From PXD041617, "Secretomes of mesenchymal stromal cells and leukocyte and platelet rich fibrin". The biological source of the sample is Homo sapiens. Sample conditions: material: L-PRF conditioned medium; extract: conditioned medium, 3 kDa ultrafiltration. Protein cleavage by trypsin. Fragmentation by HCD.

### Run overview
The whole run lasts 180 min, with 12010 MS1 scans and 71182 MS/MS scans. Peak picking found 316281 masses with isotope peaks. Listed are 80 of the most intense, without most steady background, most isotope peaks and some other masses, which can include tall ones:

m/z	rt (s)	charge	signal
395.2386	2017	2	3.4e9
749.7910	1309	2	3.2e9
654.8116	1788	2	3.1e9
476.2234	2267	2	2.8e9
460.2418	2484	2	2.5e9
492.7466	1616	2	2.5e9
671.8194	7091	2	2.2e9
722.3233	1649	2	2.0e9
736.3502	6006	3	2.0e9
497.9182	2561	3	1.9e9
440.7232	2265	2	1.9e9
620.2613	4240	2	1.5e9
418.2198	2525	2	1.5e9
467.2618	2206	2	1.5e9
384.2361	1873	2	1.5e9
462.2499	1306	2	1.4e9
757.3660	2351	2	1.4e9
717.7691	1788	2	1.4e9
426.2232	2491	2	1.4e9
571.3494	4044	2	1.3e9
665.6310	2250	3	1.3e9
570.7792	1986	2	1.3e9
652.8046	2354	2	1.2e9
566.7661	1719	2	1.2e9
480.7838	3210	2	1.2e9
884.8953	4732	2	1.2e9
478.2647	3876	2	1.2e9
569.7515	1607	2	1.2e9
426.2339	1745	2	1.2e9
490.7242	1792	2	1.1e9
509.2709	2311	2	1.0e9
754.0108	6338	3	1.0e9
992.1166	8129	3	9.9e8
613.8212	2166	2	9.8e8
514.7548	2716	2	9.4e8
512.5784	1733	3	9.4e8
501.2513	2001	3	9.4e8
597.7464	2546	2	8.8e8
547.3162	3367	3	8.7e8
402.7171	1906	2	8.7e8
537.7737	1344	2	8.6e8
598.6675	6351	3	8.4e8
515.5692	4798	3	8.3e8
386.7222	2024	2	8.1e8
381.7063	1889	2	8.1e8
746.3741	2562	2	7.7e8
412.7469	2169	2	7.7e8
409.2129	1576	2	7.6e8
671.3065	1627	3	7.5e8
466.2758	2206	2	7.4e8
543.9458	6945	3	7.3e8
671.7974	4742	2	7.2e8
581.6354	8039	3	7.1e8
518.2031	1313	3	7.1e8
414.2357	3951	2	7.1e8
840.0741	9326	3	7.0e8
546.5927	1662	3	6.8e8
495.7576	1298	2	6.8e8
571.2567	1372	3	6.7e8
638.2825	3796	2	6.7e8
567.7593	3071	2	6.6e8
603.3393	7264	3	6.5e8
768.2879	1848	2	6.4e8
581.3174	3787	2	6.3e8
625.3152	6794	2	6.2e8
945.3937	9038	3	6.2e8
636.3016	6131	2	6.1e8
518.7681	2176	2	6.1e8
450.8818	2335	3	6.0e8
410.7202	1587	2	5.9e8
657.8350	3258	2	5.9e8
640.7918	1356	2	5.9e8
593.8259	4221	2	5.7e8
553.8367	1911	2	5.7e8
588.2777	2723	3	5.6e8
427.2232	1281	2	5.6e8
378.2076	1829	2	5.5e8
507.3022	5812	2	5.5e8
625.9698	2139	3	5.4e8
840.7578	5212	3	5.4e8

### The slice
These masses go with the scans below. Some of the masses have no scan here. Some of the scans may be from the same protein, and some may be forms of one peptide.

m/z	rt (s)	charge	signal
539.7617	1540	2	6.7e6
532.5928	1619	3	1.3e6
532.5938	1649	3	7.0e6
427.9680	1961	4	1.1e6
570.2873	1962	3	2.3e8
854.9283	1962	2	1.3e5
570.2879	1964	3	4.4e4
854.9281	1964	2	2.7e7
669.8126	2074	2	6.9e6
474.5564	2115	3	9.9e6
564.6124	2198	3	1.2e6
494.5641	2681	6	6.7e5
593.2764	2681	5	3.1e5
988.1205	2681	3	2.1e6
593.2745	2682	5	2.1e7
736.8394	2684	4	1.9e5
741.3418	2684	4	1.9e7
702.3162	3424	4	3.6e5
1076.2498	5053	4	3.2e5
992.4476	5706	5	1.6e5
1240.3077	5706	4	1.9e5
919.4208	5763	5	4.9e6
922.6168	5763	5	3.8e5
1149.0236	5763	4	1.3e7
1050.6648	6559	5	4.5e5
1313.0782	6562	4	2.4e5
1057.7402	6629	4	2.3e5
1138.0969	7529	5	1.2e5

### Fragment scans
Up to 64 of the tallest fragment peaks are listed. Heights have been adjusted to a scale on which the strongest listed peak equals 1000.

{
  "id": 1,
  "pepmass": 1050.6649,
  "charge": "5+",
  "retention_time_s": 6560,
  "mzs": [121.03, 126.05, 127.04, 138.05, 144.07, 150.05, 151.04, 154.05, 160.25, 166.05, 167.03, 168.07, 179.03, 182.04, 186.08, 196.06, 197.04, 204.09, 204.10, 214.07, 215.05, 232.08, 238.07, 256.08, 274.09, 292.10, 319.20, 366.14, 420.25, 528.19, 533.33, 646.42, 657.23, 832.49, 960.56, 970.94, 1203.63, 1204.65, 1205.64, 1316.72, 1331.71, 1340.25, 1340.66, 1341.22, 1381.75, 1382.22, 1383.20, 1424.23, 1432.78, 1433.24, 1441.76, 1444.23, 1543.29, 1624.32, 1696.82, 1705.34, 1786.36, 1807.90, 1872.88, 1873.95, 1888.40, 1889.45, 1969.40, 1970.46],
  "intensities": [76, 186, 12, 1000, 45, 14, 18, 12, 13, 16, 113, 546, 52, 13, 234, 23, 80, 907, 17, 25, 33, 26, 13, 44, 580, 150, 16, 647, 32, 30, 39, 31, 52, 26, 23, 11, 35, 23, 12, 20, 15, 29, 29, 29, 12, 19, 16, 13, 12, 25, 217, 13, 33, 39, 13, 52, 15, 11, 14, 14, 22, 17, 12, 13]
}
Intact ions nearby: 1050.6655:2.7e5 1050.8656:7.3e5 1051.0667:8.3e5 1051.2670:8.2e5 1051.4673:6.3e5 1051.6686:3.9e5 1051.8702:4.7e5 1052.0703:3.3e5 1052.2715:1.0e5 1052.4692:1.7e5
Match: MVSHHN(HexNAc5Hex6NeuAc2)LTTGATLINEQWLLTTAK
Confidence: highly likely, 90%
Source protein: Haptoglobin (HP, P00738) (or a close relative)
Peak annotations: 319.20 [y3 +TAK] | 420.25 [y4 +T] | 533.33 [y5 +L] | 646.42 [y6 +L] | 832.49 [y7 +W] | 960.56 [y8 +Q] | 1203.63 [y10 +NE] | 1316.72 [y11 +I] | 138.05 [ox HexNAc fragment] | 144.07 [ox HexNAc fragment] | 168.07 [ox HexNAc-2H2O] | 186.08 [ox HexNAc-H2O] | 204.09 [ox HexNAc] | 274.09 [ox NeuAc-H2O] | 292.10 [ox NeuAc] | 366.14 [ox HexHexNAc] | 528.19 [ox Hex2HexNAc] | 657.23 [ox HexHexNAcNeuAc] | 1441.76 [Y1^2] | 1543.29 [Y2^2] | 1624.32 [Y3^2] | 1705.34 [Y4^2] | 1786.36 [Y5^2]

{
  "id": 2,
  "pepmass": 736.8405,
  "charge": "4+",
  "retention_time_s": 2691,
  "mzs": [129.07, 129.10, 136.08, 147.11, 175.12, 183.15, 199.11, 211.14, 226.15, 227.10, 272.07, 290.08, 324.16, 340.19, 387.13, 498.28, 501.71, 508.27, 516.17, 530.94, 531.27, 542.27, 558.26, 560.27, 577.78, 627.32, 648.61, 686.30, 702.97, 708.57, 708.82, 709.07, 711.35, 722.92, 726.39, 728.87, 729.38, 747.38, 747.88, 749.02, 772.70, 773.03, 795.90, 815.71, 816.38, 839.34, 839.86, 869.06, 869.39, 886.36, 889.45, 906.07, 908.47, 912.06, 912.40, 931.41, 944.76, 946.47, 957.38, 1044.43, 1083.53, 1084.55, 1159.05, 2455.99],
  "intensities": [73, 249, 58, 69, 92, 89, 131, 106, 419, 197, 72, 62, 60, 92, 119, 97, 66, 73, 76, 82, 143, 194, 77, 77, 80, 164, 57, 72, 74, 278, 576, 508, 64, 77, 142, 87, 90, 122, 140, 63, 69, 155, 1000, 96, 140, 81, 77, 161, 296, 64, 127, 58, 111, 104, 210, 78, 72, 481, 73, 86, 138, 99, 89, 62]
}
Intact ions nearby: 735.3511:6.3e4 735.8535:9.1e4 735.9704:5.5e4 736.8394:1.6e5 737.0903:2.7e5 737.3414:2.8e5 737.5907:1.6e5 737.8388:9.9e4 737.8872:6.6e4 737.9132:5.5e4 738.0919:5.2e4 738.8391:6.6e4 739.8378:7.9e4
Match: unknown

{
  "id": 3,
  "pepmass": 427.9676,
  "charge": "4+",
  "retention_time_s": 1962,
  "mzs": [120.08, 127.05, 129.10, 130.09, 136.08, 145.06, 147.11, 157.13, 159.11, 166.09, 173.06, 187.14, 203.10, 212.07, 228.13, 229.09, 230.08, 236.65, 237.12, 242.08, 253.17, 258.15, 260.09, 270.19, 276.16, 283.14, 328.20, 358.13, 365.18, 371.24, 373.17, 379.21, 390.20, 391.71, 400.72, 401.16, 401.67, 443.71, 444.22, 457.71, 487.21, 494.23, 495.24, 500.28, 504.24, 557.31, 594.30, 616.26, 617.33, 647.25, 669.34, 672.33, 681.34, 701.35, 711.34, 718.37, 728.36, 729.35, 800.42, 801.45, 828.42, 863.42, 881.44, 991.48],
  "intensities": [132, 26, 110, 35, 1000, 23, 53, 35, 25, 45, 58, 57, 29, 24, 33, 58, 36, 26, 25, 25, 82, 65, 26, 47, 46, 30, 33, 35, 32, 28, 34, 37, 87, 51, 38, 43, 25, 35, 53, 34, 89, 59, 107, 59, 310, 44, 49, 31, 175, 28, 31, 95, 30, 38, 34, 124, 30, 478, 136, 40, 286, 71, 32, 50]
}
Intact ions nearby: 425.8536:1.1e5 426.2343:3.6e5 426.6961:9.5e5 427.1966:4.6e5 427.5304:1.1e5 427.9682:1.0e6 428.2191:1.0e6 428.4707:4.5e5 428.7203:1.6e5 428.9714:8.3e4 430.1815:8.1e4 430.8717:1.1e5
Match: LRTEGDGVYTLNNEK
Confidence: almost certain, 99%
Source protein: Haptoglobin (HP, P00738)
Peak annotations: 147.11 [y1 +K] | 276.16 [y2 +E] | 390.20 [y3 +N] | 504.24 [y4 +N] | 617.33 [y5 +L] | 718.37 [y6 +T] | 881.44 [y7 +Y] | 270.19 [b2 +LR] | 371.24 [b3 +T] | 500.28 [b4 +E] | 557.31 [b5 +G] | 672.33 [b6 +D] | 729.35 [b7 +G] | 365.18 [b7^2] | 828.42 [b8 +V] | 991.48 [b9 +Y] | 129.10 [y1-H2O] | 130.09 [y1-NH3] | 258.15 [y2-H2O] | 373.17 [y3-NH3] | 487.21 [y4-NH3] | 701.35 [y6-NH3] | 863.42 [y7-H2O] | 253.17 [b2-NH3] | 711.34 [b7-H2O] | 594.30 [b11-H2O^2] | 800.42 [a8] | 145.06 [internal-GD-CO] | 173.06 [internal-GD] | 228.13 [internal-LN] | 229.09 [internal-NN] | 230.08 [internal-GDG] | 358.13 [internal-NNE] | 444.22 [internal-RTEG] | 136.08 [imm(Y)]

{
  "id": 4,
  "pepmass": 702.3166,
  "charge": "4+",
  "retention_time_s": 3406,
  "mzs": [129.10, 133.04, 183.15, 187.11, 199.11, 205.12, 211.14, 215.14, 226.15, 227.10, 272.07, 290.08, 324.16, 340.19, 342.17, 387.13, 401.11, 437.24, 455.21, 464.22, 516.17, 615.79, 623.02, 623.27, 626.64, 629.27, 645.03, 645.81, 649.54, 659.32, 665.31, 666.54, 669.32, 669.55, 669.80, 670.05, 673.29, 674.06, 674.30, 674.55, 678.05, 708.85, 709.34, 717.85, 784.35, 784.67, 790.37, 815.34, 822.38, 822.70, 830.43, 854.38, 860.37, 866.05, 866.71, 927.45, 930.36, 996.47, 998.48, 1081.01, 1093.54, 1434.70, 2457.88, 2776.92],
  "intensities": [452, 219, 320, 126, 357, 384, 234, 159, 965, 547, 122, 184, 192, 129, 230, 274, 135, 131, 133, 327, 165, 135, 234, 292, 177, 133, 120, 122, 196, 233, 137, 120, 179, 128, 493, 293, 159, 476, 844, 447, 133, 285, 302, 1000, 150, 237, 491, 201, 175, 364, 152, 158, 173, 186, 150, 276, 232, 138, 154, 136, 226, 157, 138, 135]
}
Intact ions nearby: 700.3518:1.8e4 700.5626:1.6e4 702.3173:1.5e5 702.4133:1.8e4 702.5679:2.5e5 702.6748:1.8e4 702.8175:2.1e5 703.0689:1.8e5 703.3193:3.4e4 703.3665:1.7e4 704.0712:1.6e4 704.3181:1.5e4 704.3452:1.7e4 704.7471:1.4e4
Match: LPEC(cam)EADDGC(cam)PKPPEIAHGYVEHSV
Confidence: almost certain, 99%
Source protein: Haptoglobin (HP, P00738)
Peak annotations: 205.12 [y2 +SV] | 342.17 [y3 +H] | 790.37 [y7] | 927.45 [y8 +H] | 464.22 [y8^2] | 998.48 [y9 +A] | 669.32 [y12^2 +PEI] | 1434.70 [y13 +P] | 717.85 [y13^2] | 830.43 [y15^2 +PK] | 996.47 [y18^2 +DGC(cam)] | 866.05 [y23^3] | 211.14 [b2 +LP] | 340.19 [b3 +E] | 629.27 [b5 +C(cam)E] | 815.34 [b7 +AD] | 930.36 [b8 +D] | 822.38 [b22^3] | 187.11 [y2-H2O] | 324.16 [y3-H2O] | 455.21 [y8-H2O^2] | 1093.54 [y10-H2O] | 708.85 [y13-H2O^2] | 1081.01 [y20-NH3^2] | 183.15 [a2] | 387.13 [internal-PEC(cam)] | 437.24 [internal-PPEI] | 133.04 [imm(C(cam))]

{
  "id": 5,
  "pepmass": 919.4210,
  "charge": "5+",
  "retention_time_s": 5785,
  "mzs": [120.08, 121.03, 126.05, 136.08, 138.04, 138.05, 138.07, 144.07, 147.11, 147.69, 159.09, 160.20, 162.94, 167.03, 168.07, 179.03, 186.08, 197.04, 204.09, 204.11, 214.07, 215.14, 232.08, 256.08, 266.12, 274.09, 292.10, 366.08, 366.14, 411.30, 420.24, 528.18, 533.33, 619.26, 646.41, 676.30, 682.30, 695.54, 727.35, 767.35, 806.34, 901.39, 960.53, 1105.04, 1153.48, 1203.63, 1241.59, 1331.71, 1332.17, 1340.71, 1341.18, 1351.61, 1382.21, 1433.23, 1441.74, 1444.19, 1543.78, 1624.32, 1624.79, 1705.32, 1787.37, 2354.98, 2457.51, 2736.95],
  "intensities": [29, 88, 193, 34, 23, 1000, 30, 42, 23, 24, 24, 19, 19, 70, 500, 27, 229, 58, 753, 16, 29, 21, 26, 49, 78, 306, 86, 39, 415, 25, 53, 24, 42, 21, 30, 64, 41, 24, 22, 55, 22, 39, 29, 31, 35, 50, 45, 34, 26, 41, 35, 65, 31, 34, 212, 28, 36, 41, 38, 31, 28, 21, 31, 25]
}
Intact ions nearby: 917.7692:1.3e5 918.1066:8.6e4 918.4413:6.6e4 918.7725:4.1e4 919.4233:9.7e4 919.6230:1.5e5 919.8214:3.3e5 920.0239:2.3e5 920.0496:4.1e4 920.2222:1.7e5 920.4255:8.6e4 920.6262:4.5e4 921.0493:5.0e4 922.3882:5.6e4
Match: MVSHHN(HexNAc4Hex5NeuAc1)LTTGATLINEQWLLTTAK
Confidence: highly likely, 90%
Source protein: Haptoglobin (HP, P00738) (or a close relative)
Peak annotations: 147.11 [y1 +K] | 420.24 [y4 +TTA] | 533.33 [y5 +L] | 646.41 [y6 +L] | 960.53 [y8 +QW] | 1203.63 [y10 +NE] | 138.05 [ox HexNAc fragment] | 144.07 [ox HexNAc fragment] | 168.07 [ox HexNAc-2H2O] | 186.08 [ox HexNAc-H2O] | 204.09 [ox HexNAc] | 274.09 [ox NeuAc-H2O] | 292.10 [ox NeuAc] | 366.14 [ox HexHexNAc] | 1441.74 [Y1^2] | 1624.32 [Y3^2] | 1705.32 [Y4^2] | 159.09 [imm(W)]

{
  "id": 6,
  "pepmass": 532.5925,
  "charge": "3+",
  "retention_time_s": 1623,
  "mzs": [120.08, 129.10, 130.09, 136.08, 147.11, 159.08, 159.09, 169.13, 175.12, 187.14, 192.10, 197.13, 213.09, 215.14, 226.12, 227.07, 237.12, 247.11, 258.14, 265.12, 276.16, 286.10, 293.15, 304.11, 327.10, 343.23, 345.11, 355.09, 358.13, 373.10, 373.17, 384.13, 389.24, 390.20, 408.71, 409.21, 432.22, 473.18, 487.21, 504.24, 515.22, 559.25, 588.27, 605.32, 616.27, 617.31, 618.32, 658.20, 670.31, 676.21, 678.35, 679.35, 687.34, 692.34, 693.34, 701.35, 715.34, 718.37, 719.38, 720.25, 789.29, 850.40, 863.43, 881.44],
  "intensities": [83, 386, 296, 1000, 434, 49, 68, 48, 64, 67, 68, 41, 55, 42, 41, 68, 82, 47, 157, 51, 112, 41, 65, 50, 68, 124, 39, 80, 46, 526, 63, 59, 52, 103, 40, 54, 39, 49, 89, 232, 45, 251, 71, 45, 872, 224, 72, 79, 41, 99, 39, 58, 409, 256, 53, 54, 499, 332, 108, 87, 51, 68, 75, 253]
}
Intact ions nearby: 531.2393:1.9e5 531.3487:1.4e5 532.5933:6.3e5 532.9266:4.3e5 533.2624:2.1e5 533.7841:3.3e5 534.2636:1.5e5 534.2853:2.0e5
Against scan 3, this peptide measures about 113.09 Da lighter. The peaks in common include scan 3's y1, y2, y3, y4, y6 and y7. Shifted by that mass: scan 3's b6 to 559.25 (b5 here), b7 to 616.27 (b6 here), b8 to 715.34 (b7 here).
Match: RTEGDGVYTLNNEK
Confidence: almost certain, 99%
Source protein: Haptoglobin (HP, P00738)
Peak annotations: 147.11 [y1 +K] | 276.16 [y2 +E] | 390.20 [y3 +N] | 504.24 [y4 +N] | 718.37 [y6 +TL] | 881.44 [y7 +Y] | 559.25 [b5] | 616.27 [b6 +G] | 715.34 [b7 +V] | 129.10 [y1-H2O] | 130.09 [y1-NH3] | 258.14 [y2-H2O] | 373.17 [y3-NH3] | 487.21 [y4-NH3] | 701.35 [y6-NH3] | 863.43 [y7-H2O] | 432.22 [y7-H2O^2] | 588.27 [a6] | 687.34 [a7] | 187.14 [internal-TL-CO] | 197.13 [internal-TL-H2O] | 215.14 [internal-TL] | 237.12 [internal-YT-CO] | 247.11 [internal-YT-H2O] | 265.12 [internal-YT] | 358.13 [internal-NNE] | 136.08 [imm(Y)]

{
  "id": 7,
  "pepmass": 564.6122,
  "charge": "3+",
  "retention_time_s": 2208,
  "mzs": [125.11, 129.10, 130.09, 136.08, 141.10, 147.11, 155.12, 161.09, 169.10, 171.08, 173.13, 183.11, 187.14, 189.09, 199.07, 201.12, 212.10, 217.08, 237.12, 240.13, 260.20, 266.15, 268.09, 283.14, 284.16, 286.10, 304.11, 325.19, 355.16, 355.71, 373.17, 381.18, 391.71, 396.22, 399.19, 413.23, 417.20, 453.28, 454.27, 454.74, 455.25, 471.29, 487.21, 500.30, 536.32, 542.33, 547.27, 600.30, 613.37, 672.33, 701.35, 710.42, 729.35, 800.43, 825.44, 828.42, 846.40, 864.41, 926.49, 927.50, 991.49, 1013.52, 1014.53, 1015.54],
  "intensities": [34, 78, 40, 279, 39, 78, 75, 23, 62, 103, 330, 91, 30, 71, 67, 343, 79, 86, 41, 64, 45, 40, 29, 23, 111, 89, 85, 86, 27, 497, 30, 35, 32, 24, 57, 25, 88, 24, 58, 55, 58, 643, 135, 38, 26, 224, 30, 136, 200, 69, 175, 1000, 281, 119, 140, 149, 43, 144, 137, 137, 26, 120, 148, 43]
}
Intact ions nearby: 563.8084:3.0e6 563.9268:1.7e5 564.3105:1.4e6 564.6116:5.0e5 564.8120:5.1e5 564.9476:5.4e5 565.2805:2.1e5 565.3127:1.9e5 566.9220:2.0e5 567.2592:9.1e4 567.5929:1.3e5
Relative to scan 3, this peptide measures about 17.03 Da lighter. Shared peaks include scan 3's b6, b7, b8, b9 and y1. Moved by the same mass: scan 3's y3 to 373.17, y4 to 487.21, y5 to 600.30, y6 to 701.35, y7 to 864.41.
Match: LRTEGDGVYTLNN(-nh3)EK
Confidence: about even, 60%
Also possible: LRTEGDGVYTLN(-nh3)NEK - less likely, 15%
The site of the modification is ambiguous.
Source protein: Haptoglobin (HP, P00738), if the peptide is right
Peak annotations, taking the likeliest candidate: 147.11 [y1 +K] | 373.17 [y3 +N(-nh3)E] | 487.21 [y4 +N] | 600.30 [y5 +L] | 701.35 [y6 +T] | 864.41 [y7 +Y] | 672.33 [b6] | 729.35 [b7 +G] | 828.42 [b8 +V] | 991.49 [b9 +Y] | 129.10 [y1-H2O] | 130.09 [y1-NH3] | 355.16 [y3-H2O] | 846.40 [y7-H2O] | 800.43 [a8] | 136.08 [imm(Y)]

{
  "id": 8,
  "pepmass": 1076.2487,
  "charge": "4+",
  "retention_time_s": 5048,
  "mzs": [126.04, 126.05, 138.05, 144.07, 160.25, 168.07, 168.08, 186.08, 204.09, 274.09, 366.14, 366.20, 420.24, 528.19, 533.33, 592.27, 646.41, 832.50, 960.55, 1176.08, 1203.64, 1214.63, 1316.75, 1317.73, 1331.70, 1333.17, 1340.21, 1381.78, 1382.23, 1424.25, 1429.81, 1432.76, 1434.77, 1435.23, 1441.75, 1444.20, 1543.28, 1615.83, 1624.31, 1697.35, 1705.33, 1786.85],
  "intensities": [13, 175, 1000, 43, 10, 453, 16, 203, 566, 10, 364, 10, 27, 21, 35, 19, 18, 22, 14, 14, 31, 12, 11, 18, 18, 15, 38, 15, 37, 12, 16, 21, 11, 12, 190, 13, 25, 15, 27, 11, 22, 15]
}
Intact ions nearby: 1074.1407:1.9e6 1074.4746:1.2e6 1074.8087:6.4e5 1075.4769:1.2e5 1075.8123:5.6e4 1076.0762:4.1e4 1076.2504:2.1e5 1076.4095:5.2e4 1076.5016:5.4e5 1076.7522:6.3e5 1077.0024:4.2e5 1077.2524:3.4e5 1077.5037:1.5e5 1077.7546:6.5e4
Match: MVSHHN(HexNAc4Hex5)LTTGATLINEQWLLTTAK
Confidence: highly likely, 90%
Source protein: Haptoglobin (HP, P00738) (or a close relative)
Peak annotations: 420.24 [y4] | 533.33 [y5 +L] | 646.41 [y6 +L] | 832.50 [y7 +W] | 960.55 [y8 +Q] | 1203.64 [y10 +NE] | 1316.75 [y11 +I] | 1429.81 [y12 +L] | 592.27 [b5] | 138.05 [ox HexNAc fragment] | 144.07 [ox HexNAc fragment] | 168.07 [ox HexNAc-2H2O] | 186.08 [ox HexNAc-H2O] | 204.09 [ox HexNAc] | 366.14 [ox HexHexNAc] | 528.19 [ox Hex2HexNAc] | 1340.21 [Y0^2] | 1441.75 [Y1^2] | 1543.28 [Y2^2] | 1624.31 [Y3^2] | 1705.33 [Y4^2]

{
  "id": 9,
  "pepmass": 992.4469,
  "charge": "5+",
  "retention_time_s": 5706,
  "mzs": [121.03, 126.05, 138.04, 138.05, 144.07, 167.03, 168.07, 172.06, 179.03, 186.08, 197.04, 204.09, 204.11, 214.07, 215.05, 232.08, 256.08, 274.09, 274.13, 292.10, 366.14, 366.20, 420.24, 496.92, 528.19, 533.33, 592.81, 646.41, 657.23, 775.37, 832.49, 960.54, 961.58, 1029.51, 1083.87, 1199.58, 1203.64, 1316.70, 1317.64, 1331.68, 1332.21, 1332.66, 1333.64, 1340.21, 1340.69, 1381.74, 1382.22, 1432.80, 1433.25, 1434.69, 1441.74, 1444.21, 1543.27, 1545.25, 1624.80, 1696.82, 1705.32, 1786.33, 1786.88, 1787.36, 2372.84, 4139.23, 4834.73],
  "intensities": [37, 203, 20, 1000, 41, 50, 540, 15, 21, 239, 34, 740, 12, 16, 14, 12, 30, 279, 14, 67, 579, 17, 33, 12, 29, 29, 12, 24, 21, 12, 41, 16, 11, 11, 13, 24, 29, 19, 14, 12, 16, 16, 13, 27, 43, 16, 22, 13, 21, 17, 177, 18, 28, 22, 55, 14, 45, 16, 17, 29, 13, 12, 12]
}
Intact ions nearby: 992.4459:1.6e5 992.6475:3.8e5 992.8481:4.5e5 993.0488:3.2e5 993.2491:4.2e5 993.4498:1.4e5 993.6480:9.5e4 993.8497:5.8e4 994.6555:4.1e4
Match: MVSHHN(HexNAc5Hex6NeuAc1)LTTGATLINEQWLLTTAK
Confidence: highly likely, 90%
Source protein: Haptoglobin (HP, P00738) (or a close relative)
Peak annotations: 420.24 [y4] | 533.33 [y5 +L] | 646.41 [y6 +L] | 832.49 [y7 +W] | 960.54 [y8 +Q] | 1203.64 [y10 +NE] | 1316.70 [y11 +I] | 138.05 [ox HexNAc fragment] | 144.07 [ox HexNAc fragment] | 168.07 [ox HexNAc-2H2O] | 186.08 [ox HexNAc-H2O] | 204.09 [ox HexNAc] | 274.09 [ox NeuAc-H2O] | 292.10 [ox NeuAc] | 366.14 [ox HexHexNAc] | 528.19 [ox Hex2HexNAc] | 657.23 [ox HexHexNAcNeuAc] | 1340.21 [Y0^2] | 1441.74 [Y1^2] | 1543.27 [Y2^2] | 1705.32 [Y4^2] | 1786.33 [Y5^2]

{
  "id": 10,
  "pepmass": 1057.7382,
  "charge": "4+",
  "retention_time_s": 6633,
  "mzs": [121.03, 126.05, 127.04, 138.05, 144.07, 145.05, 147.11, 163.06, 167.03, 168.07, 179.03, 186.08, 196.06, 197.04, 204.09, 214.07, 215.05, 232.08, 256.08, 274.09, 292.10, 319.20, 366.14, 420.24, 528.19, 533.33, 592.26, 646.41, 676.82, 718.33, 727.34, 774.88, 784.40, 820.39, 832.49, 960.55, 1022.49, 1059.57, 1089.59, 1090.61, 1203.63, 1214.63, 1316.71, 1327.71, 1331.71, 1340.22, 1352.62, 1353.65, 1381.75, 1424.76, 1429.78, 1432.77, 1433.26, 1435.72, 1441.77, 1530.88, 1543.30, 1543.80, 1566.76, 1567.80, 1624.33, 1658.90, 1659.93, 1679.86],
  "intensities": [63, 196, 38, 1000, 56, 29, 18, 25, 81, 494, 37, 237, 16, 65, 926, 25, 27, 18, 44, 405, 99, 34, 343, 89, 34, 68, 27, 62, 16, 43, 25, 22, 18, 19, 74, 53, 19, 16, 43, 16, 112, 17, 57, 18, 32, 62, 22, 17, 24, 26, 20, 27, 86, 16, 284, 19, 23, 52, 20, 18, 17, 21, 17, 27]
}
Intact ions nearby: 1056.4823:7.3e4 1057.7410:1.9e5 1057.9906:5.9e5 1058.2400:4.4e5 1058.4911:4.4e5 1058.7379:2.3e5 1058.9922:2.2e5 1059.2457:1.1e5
Match: MVSHHN(HexNAc3Hex4NeuAc1)LTTGATLINEQWLLTTAK
Confidence: highly likely, 90%
Source protein: Haptoglobin (HP, P00738) (or a close relative)
Peak annotations: 147.11 [y1 +K] | 319.20 [y3 +TA] | 420.24 [y4 +T] | 533.33 [y5 +L] | 646.41 [y6 +L] | 832.49 [y7 +W] | 960.55 [y8 +Q] | 1089.59 [y9 +E] | 1203.63 [y10 +N] | 1316.71 [y11 +I] | 1658.90 [y15] | 592.26 [b5] | 138.05 [ox HexNAc fragment] | 144.07 [ox HexNAc fragment] | 168.07 [ox HexNAc-2H2O] | 186.08 [ox HexNAc-H2O] | 204.09 [ox HexNAc] | 274.09 [ox NeuAc-H2O] | 292.10 [ox NeuAc] | 366.14 [ox HexHexNAc] | 528.19 [ox Hex2HexNAc] | 1543.30 [Y2^2] | 1624.33 [Y3^2] | 1543.80 [Y2^2 isotope]

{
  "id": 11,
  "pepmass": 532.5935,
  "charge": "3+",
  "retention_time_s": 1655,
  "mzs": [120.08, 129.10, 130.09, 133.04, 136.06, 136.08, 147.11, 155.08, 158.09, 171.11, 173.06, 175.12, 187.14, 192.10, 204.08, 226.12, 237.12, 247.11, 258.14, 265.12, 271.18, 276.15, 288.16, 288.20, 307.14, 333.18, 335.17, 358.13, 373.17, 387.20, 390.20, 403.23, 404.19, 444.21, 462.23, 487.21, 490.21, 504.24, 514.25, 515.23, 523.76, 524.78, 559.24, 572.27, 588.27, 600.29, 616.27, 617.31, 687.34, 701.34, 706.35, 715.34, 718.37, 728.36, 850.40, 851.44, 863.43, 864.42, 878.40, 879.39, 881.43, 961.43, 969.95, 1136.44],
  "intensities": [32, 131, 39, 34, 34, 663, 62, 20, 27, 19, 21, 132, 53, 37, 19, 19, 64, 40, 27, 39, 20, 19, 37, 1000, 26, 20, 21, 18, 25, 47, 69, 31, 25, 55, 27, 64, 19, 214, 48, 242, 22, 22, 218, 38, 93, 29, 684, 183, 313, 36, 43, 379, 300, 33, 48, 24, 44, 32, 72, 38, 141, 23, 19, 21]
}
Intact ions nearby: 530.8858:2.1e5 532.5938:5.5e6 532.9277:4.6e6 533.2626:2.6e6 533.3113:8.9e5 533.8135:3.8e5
The same precursor as scan 6. Shared peaks include scan 6's b6, b7, y1, y2, y3, y4, y6 and y7.
Match: RTEGDGVYTLNNEK
Confidence: almost certain, 99%
Source protein: Haptoglobin (HP, P00738)
Peak annotations: 147.11 [y1 +K] | 276.15 [y2 +E] | 390.20 [y3 +N] | 504.24 [y4 +N] | 718.37 [y6 +TL] | 881.43 [y7 +Y] | 387.20 [b3 +RTE] | 444.21 [b4 +G] | 559.24 [b5 +D] | 616.27 [b6 +G] | 715.34 [b7 +V] | 878.40 [b8 +Y] | 129.10 [y1-H2O] | 130.09 [y1-NH3] | 258.14 [y2-H2O] | 373.17 [y3-NH3] | 487.21 [y4-NH3] | 600.29 [y5-NH3] | 701.34 [y6-NH3] | 863.43 [y7-H2O] | 864.42 [y7-NH3] | 961.43 [b9-H2O] | 588.27 [a6] | 687.34 [a7] | 850.40 [a8] | 173.06 [internal-GD] | 237.12 [internal-YT-CO] | 247.11 [internal-YT-H2O] | 265.12 [internal-YT] | 358.13 [internal-NNE] | 136.08 [imm(Y)]

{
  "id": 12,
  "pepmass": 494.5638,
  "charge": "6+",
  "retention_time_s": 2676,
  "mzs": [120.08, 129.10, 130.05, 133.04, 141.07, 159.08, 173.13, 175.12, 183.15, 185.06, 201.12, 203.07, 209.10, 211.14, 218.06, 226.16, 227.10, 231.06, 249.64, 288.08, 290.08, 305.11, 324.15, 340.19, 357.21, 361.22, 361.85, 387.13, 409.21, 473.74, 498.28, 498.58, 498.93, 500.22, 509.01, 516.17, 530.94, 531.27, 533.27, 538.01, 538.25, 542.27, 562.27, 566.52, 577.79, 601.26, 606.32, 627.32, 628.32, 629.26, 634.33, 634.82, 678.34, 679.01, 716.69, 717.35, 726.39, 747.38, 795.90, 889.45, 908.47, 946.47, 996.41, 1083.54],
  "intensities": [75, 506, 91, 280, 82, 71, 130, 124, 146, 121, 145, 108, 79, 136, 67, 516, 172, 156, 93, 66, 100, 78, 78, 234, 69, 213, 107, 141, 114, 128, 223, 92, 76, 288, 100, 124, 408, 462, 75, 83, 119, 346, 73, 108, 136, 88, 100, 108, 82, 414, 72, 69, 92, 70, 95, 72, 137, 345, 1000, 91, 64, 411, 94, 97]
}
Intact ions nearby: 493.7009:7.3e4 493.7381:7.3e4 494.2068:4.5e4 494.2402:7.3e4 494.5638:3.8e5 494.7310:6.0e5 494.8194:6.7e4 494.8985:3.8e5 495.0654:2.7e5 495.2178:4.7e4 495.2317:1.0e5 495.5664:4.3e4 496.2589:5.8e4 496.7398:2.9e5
Relative to scan 4, this peptide measures about 156.10 Da heavier. Shared peaks include scan 4's b2, b3 and b5. Shifted by that mass, divided by the ion's charge: scan 4's y2 to 361.22 (y3 here), y3 to 498.28 (y4 here), y7 to 946.47 (y8 here), y8 to 1083.54 (y9 here), y8^2 to 542.27 (y9^2 here).
Match: LPEC(cam)EADDGC(cam)PKPPEIAHGYVEHSVR
Confidence: almost certain, 99%
Source protein: Haptoglobin (HP, P00738)
Peak annotations: 175.12 [y1 +R] | 361.22 [y3 +SV] | 498.28 [y4 +H] | 249.64 [y4^2] | 627.32 [y5 +E] | 726.39 [y6 +V] | 889.45 [y7 +Y] | 946.47 [y8 +G] | 473.74 [y8^2] | 1083.54 [y9 +H] | 542.27 [y9^2] | 361.85 [y9^3] | 577.79 [y10^2 +A] | 634.33 [y11^2 +I] | 747.38 [y13^2 +PE] | 498.58 [y13^3] | 795.90 [y14^2 +P] | 530.94 [y14^3] | 908.47 [y16^2 +PK] | 678.34 [y18^3 +GC(cam)] | 716.69 [y19^3 +D] | 211.14 [b2 +LP] | 340.19 [b3 +E] | 500.22 [b4 +C(cam)] | 629.26 [b5 +E] | 533.27 [y9-H2O^2] | 183.15 [a2] | 601.26 [a5] | 203.07 [internal-DD-CO] | 209.10 [internal-AH] | 218.06 [internal-GC(cam)] | 226.16 [internal-PK] | 227.10 [internal-PE] | 231.06 [internal-DD] | 288.08 [internal-DDG] | 290.08 [internal-EC(cam)] | 324.15 [internal-PPE] | 387.13 [internal-PEC(cam)] | 516.17 [internal-PEC(cam)E] | 133.04 [imm(C(cam))] | 531.27 [y14^3 isotope]

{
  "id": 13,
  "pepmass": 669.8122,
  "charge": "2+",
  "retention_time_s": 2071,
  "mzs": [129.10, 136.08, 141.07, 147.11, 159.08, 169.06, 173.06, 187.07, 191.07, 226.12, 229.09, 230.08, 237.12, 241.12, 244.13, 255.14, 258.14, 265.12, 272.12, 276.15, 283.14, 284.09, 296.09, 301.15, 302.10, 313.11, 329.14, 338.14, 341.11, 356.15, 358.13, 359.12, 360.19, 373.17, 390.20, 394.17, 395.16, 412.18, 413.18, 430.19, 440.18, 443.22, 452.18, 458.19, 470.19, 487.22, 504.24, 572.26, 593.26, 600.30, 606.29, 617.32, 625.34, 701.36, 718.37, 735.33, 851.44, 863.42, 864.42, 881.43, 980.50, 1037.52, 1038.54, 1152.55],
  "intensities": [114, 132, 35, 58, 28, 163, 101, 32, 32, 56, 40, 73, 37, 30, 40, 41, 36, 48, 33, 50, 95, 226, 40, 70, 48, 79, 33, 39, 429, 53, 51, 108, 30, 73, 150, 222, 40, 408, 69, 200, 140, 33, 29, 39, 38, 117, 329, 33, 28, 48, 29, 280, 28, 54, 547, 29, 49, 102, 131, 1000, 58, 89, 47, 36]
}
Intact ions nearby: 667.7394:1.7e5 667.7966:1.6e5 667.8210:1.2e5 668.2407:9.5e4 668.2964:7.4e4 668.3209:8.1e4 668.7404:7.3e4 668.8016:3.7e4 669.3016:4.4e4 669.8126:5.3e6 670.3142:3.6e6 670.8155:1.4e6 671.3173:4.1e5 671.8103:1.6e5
Against scan 6, this peptide measures about 257.15 Da lighter. Recurring here: scan 6's y1, y2, y3, y4, y6 and y7. Shifted by that mass: scan 6's b5 to 302.10 (b3 here), b6 to 359.12 (b4 here), b7 to 458.19 (b5 here).
Match: EGDGVYTLNNEK
Confidence: almost certain, 99%
Source protein: Haptoglobin (HP, P00738)
Peak annotations: 147.11 [y1 +K] | 276.15 [y2 +E] | 390.20 [y3 +N] | 504.24 [y4 +N] | 617.32 [y5 +L] | 718.37 [y6 +T] | 881.43 [y7 +Y] | 980.50 [y8 +V] | 1037.52 [y9 +G] | 1152.55 [y10 +D] | 187.07 [b2 +EG] | 302.10 [b3 +D] | 359.12 [b4 +G] | 458.19 [b5 +V] | 129.10 [y1-H2O] | 258.14 [y2-H2O] | 373.17 [y3-NH3] | 487.22 [y4-NH3] | 600.30 [y5-NH3] | 863.42 [y7-H2O] | 169.06 [b2-H2O] | 284.09 [b3-H2O] | 341.11 [b4-H2O] | 440.18 [b5-H2O] | 159.08 [a2] | 430.19 [a5] | 173.06 [internal-GD] | 229.09 [internal-NN] | 230.08 [internal-GDG] | 237.12 [internal-YT-CO] | 265.12 [internal-YT] | 272.12 [internal-DGV] | 329.14 [internal-GDGV] | 358.13 [internal-NNE] | 443.22 [internal-TLNN] | 136.08 [imm(Y)]

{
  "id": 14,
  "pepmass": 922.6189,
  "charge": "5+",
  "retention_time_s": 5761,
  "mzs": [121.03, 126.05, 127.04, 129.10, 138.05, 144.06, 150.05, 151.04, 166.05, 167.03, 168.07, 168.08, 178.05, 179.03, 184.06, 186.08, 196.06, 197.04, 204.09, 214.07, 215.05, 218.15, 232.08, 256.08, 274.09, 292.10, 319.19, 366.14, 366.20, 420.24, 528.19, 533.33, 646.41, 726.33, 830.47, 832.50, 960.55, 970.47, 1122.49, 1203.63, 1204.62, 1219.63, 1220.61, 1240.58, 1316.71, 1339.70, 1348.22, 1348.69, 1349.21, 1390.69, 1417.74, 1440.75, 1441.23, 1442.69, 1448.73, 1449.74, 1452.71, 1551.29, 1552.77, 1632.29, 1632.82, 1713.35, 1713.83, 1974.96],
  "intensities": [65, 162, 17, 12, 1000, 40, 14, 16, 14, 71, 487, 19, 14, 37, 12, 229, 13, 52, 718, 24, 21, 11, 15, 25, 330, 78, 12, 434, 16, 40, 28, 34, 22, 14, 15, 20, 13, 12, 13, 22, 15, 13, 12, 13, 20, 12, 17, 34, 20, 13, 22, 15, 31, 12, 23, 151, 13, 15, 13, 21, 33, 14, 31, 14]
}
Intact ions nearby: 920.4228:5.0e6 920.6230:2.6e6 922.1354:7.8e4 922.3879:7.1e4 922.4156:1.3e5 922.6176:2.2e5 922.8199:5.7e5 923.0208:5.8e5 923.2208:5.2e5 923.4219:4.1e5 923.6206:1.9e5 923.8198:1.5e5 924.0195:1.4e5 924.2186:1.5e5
Match: M(ox)VSHHN(HexNAc4Hex5NeuAc1)LTTGATLINEQWLLTTAK
Confidence: highly likely, 90%
Source protein: Haptoglobin (HP, P00738) (or a close relative)
Peak annotations: 218.15 [y2 +AK] | 319.19 [y3 +T] | 420.24 [y4 +T] | 533.33 [y5 +L] | 646.41 [y6 +L] | 832.50 [y7 +W] | 960.55 [y8 +Q] | 1203.63 [y10 +NE] | 1316.71 [y11 +I] | 129.10 [y1-H2O] | 138.05 [ox HexNAc fragment] | 144.06 [ox HexNAc fragment] | 168.07 [ox HexNAc-2H2O] | 186.08 [ox HexNAc-H2O] | 204.09 [ox HexNAc] | 274.09 [ox NeuAc-H2O] | 292.10 [ox NeuAc] | 366.14 [ox HexHexNAc] | 528.19 [ox Hex2HexNAc] | 1348.22 [Y0^2] | 1449.74 [Y1^2] | 1551.29 [Y2^2] | 1632.29 [Y3^2] | 1713.35 [Y4^2]

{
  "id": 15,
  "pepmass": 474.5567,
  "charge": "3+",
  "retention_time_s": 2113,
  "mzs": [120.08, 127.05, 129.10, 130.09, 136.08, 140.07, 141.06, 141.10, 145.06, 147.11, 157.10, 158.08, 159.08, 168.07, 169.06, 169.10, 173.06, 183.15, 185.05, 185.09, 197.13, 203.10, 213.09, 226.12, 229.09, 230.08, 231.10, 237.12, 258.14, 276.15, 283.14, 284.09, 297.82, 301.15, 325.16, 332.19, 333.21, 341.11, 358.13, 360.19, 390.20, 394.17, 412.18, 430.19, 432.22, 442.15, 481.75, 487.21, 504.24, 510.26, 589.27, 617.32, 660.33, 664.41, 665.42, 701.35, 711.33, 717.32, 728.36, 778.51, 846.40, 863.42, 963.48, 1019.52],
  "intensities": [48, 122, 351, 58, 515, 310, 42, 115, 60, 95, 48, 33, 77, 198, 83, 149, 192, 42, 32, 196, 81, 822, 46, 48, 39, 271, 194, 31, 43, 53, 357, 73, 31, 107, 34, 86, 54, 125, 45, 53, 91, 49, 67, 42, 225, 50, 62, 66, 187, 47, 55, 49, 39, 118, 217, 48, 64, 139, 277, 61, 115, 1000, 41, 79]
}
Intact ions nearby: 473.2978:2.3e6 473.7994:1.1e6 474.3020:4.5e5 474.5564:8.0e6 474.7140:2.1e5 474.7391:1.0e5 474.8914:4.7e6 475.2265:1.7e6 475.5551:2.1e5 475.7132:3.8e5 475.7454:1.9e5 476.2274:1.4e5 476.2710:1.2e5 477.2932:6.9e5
Compared with scan 13, the neutral mass is about 83.04 Da heavier. Recurring here: that scan's y1, y2, y3, y4 and y5.
Match: TEGDGVYT(-h2o)LNNEK
Confidence: highly likely, 85%
Source protein: Haptoglobin (HP, P00738)
Peak annotations: 147.11 [y1 +K] | 276.15 [y2 +E] | 390.20 [y3 +N] | 504.24 [y4 +N] | 617.32 [y5 +L] | 863.42 [y7 +YT(-h2o)] | 432.22 [y7^2] | 481.75 [y8^2 +V] | 1019.52 [y9 +G] | 510.26 [y9^2] | 231.10 [b2 +TE] | 129.10 [y1-H2O] | 130.09 [y1-NH3] | 258.14 [y2-H2O] | 487.21 [y4-NH3] | 846.40 [y7-NH3] | 213.09 [b2-H2O] | 442.15 [b5-H2O] | 203.10 [a2] | 711.33 [parent^2] | 145.06 [internal-GD-CO] | 157.10 [internal-GV] | 173.06 [internal-GD] | 197.13 [internal-T(-h2o)L] | 229.09 [internal-NN] | 230.08 [internal-GDG] | 360.19 [internal-YT(-h2o)L] | 136.08 [imm(Y)]

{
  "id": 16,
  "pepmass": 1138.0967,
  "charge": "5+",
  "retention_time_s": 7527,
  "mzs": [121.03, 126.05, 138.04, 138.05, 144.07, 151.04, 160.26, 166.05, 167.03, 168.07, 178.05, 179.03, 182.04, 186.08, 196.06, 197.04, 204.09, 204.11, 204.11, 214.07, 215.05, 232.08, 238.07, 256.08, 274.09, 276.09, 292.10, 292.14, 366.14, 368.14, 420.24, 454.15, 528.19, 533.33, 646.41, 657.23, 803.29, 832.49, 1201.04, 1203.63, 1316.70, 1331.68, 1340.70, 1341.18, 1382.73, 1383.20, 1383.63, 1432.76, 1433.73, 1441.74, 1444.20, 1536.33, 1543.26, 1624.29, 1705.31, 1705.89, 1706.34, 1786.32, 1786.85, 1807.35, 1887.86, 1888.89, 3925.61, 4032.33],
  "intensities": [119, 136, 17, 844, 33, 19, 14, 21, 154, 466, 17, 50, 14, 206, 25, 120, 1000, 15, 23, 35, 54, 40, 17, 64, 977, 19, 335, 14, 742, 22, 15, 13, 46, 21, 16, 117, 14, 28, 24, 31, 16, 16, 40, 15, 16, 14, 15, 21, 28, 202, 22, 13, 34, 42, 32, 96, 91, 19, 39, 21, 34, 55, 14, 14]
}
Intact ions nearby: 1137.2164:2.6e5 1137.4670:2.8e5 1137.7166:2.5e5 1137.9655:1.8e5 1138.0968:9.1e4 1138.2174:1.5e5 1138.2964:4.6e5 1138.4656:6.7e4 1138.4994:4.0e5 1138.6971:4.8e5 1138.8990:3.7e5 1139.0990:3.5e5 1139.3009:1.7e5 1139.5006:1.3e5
Match: MVSHHN(HexNAc5Hex6Fuc1NeuAc3)LTTGATLINEQWLLTTAK
Confidence: highly likely, 90%
Source protein: Haptoglobin (HP, P00738) (or a close relative)
Peak annotations: 420.24 [y4] | 533.33 [y5 +L] | 646.41 [y6 +L] | 832.49 [y7 +W] | 1203.63 [y10 +NEQ] | 1316.70 [y11 +I] | 138.05 [ox HexNAc fragment] | 144.07 [ox HexNAc fragment] | 168.07 [ox HexNAc-2H2O] | 186.08 [ox HexNAc-H2O] | 204.09 [ox HexNAc] | 274.09 [ox NeuAc-H2O] | 292.10 [ox NeuAc] | 366.14 [ox HexHexNAc] | 528.19 [ox Hex2HexNAc] | 657.23 [ox HexHexNAcNeuAc] | 1441.74 [Y1^2] | 1543.26 [Y2^2] | 1624.29 [Y3^2] | 1705.31 [Y4^2]

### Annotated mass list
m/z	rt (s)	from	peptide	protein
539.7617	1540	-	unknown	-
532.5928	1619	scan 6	RTEGDGVYTLNNEK	HP
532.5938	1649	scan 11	RTEGDGVYTLNNEK	HP
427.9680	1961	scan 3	LRTEGDGVYTLNNEK	HP
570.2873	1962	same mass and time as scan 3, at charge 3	LRTEGDGVYTLNNEK	HP
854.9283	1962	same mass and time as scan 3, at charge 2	LRTEGDGVYTLNNEK	HP
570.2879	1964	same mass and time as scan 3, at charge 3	LRTEGDGVYTLNNEK	HP
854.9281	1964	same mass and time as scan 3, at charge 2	LRTEGDGVYTLNNEK	HP
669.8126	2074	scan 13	EGDGVYTLNNEK	HP
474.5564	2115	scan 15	TEGDGVYT(-h2o)LNNEK	HP
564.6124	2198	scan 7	LRTEGDGVYTLNN(-nh3)EK (uncertain)	HP, if the peptide is right
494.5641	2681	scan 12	LPEC(cam)EADDGC(cam)PKPPEIAHGYVEHSVR	HP
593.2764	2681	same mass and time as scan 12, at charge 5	LPEC(cam)EADDGC(cam)PKPPEIAHGYVEHSVR	HP
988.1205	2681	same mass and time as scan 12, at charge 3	LPEC(cam)EADDGC(cam)PKPPEIAHGYVEHSVR	HP
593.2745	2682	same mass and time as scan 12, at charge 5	LPEC(cam)EADDGC(cam)PKPPEIAHGYVEHSVR	HP
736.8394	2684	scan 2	unknown	-
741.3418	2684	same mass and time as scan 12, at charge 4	LPEC(cam)EADDGC(cam)PKPPEIAHGYVEHSVR	HP
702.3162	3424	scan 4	LPEC(cam)EADDGC(cam)PKPPEIAHGYVEHSV	HP
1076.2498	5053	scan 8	MVSHHN(HexNAc4Hex5)LTTGATLINEQWLLTTAK	HP (or a close relative)
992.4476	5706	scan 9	MVSHHN(HexNAc5Hex6NeuAc1)LTTGATLINEQWLLTTAK	HP (or a close relative)
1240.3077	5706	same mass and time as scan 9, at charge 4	MVSHHN(HexNAc5Hex6NeuAc1)LTTGATLINEQWLLTTAK	HP (or a close relative)
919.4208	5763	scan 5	MVSHHN(HexNAc4Hex5NeuAc1)LTTGATLINEQWLLTTAK	HP (or a close relative)
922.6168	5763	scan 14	M(ox)VSHHN(HexNAc4Hex5NeuAc1)LTTGATLINEQWLLTTAK	HP (or a close relative)
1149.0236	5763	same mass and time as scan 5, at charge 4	MVSHHN(HexNAc4Hex5NeuAc1)LTTGATLINEQWLLTTAK	HP (or a close relative)
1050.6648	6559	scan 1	MVSHHN(HexNAc5Hex6NeuAc2)LTTGATLINEQWLLTTAK	HP (or a close relative)
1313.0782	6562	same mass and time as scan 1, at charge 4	MVSHHN(HexNAc5Hex6NeuAc2)LTTGATLINEQWLLTTAK	HP (or a close relative)
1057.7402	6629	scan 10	MVSHHN(HexNAc3Hex4NeuAc1)LTTGATLINEQWLLTTAK	HP (or a close relative)
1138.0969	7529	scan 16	MVSHHN(HexNAc5Hex6Fuc1NeuAc3)LTTGATLINEQWLLTTAK	HP (or a close relative)

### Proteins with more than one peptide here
- Scans 1, 3, 4, 5, 6, 8, 9, 10, 11, 12, 13, 14, 15 and 16: 7 peptides of Haptoglobin (HP, P00738). These scans cover residues 83-108, 117-131 and 179-202 of its 406 residues. 1 of the peptides could also come from a close relative. Scan 7 may belong here too.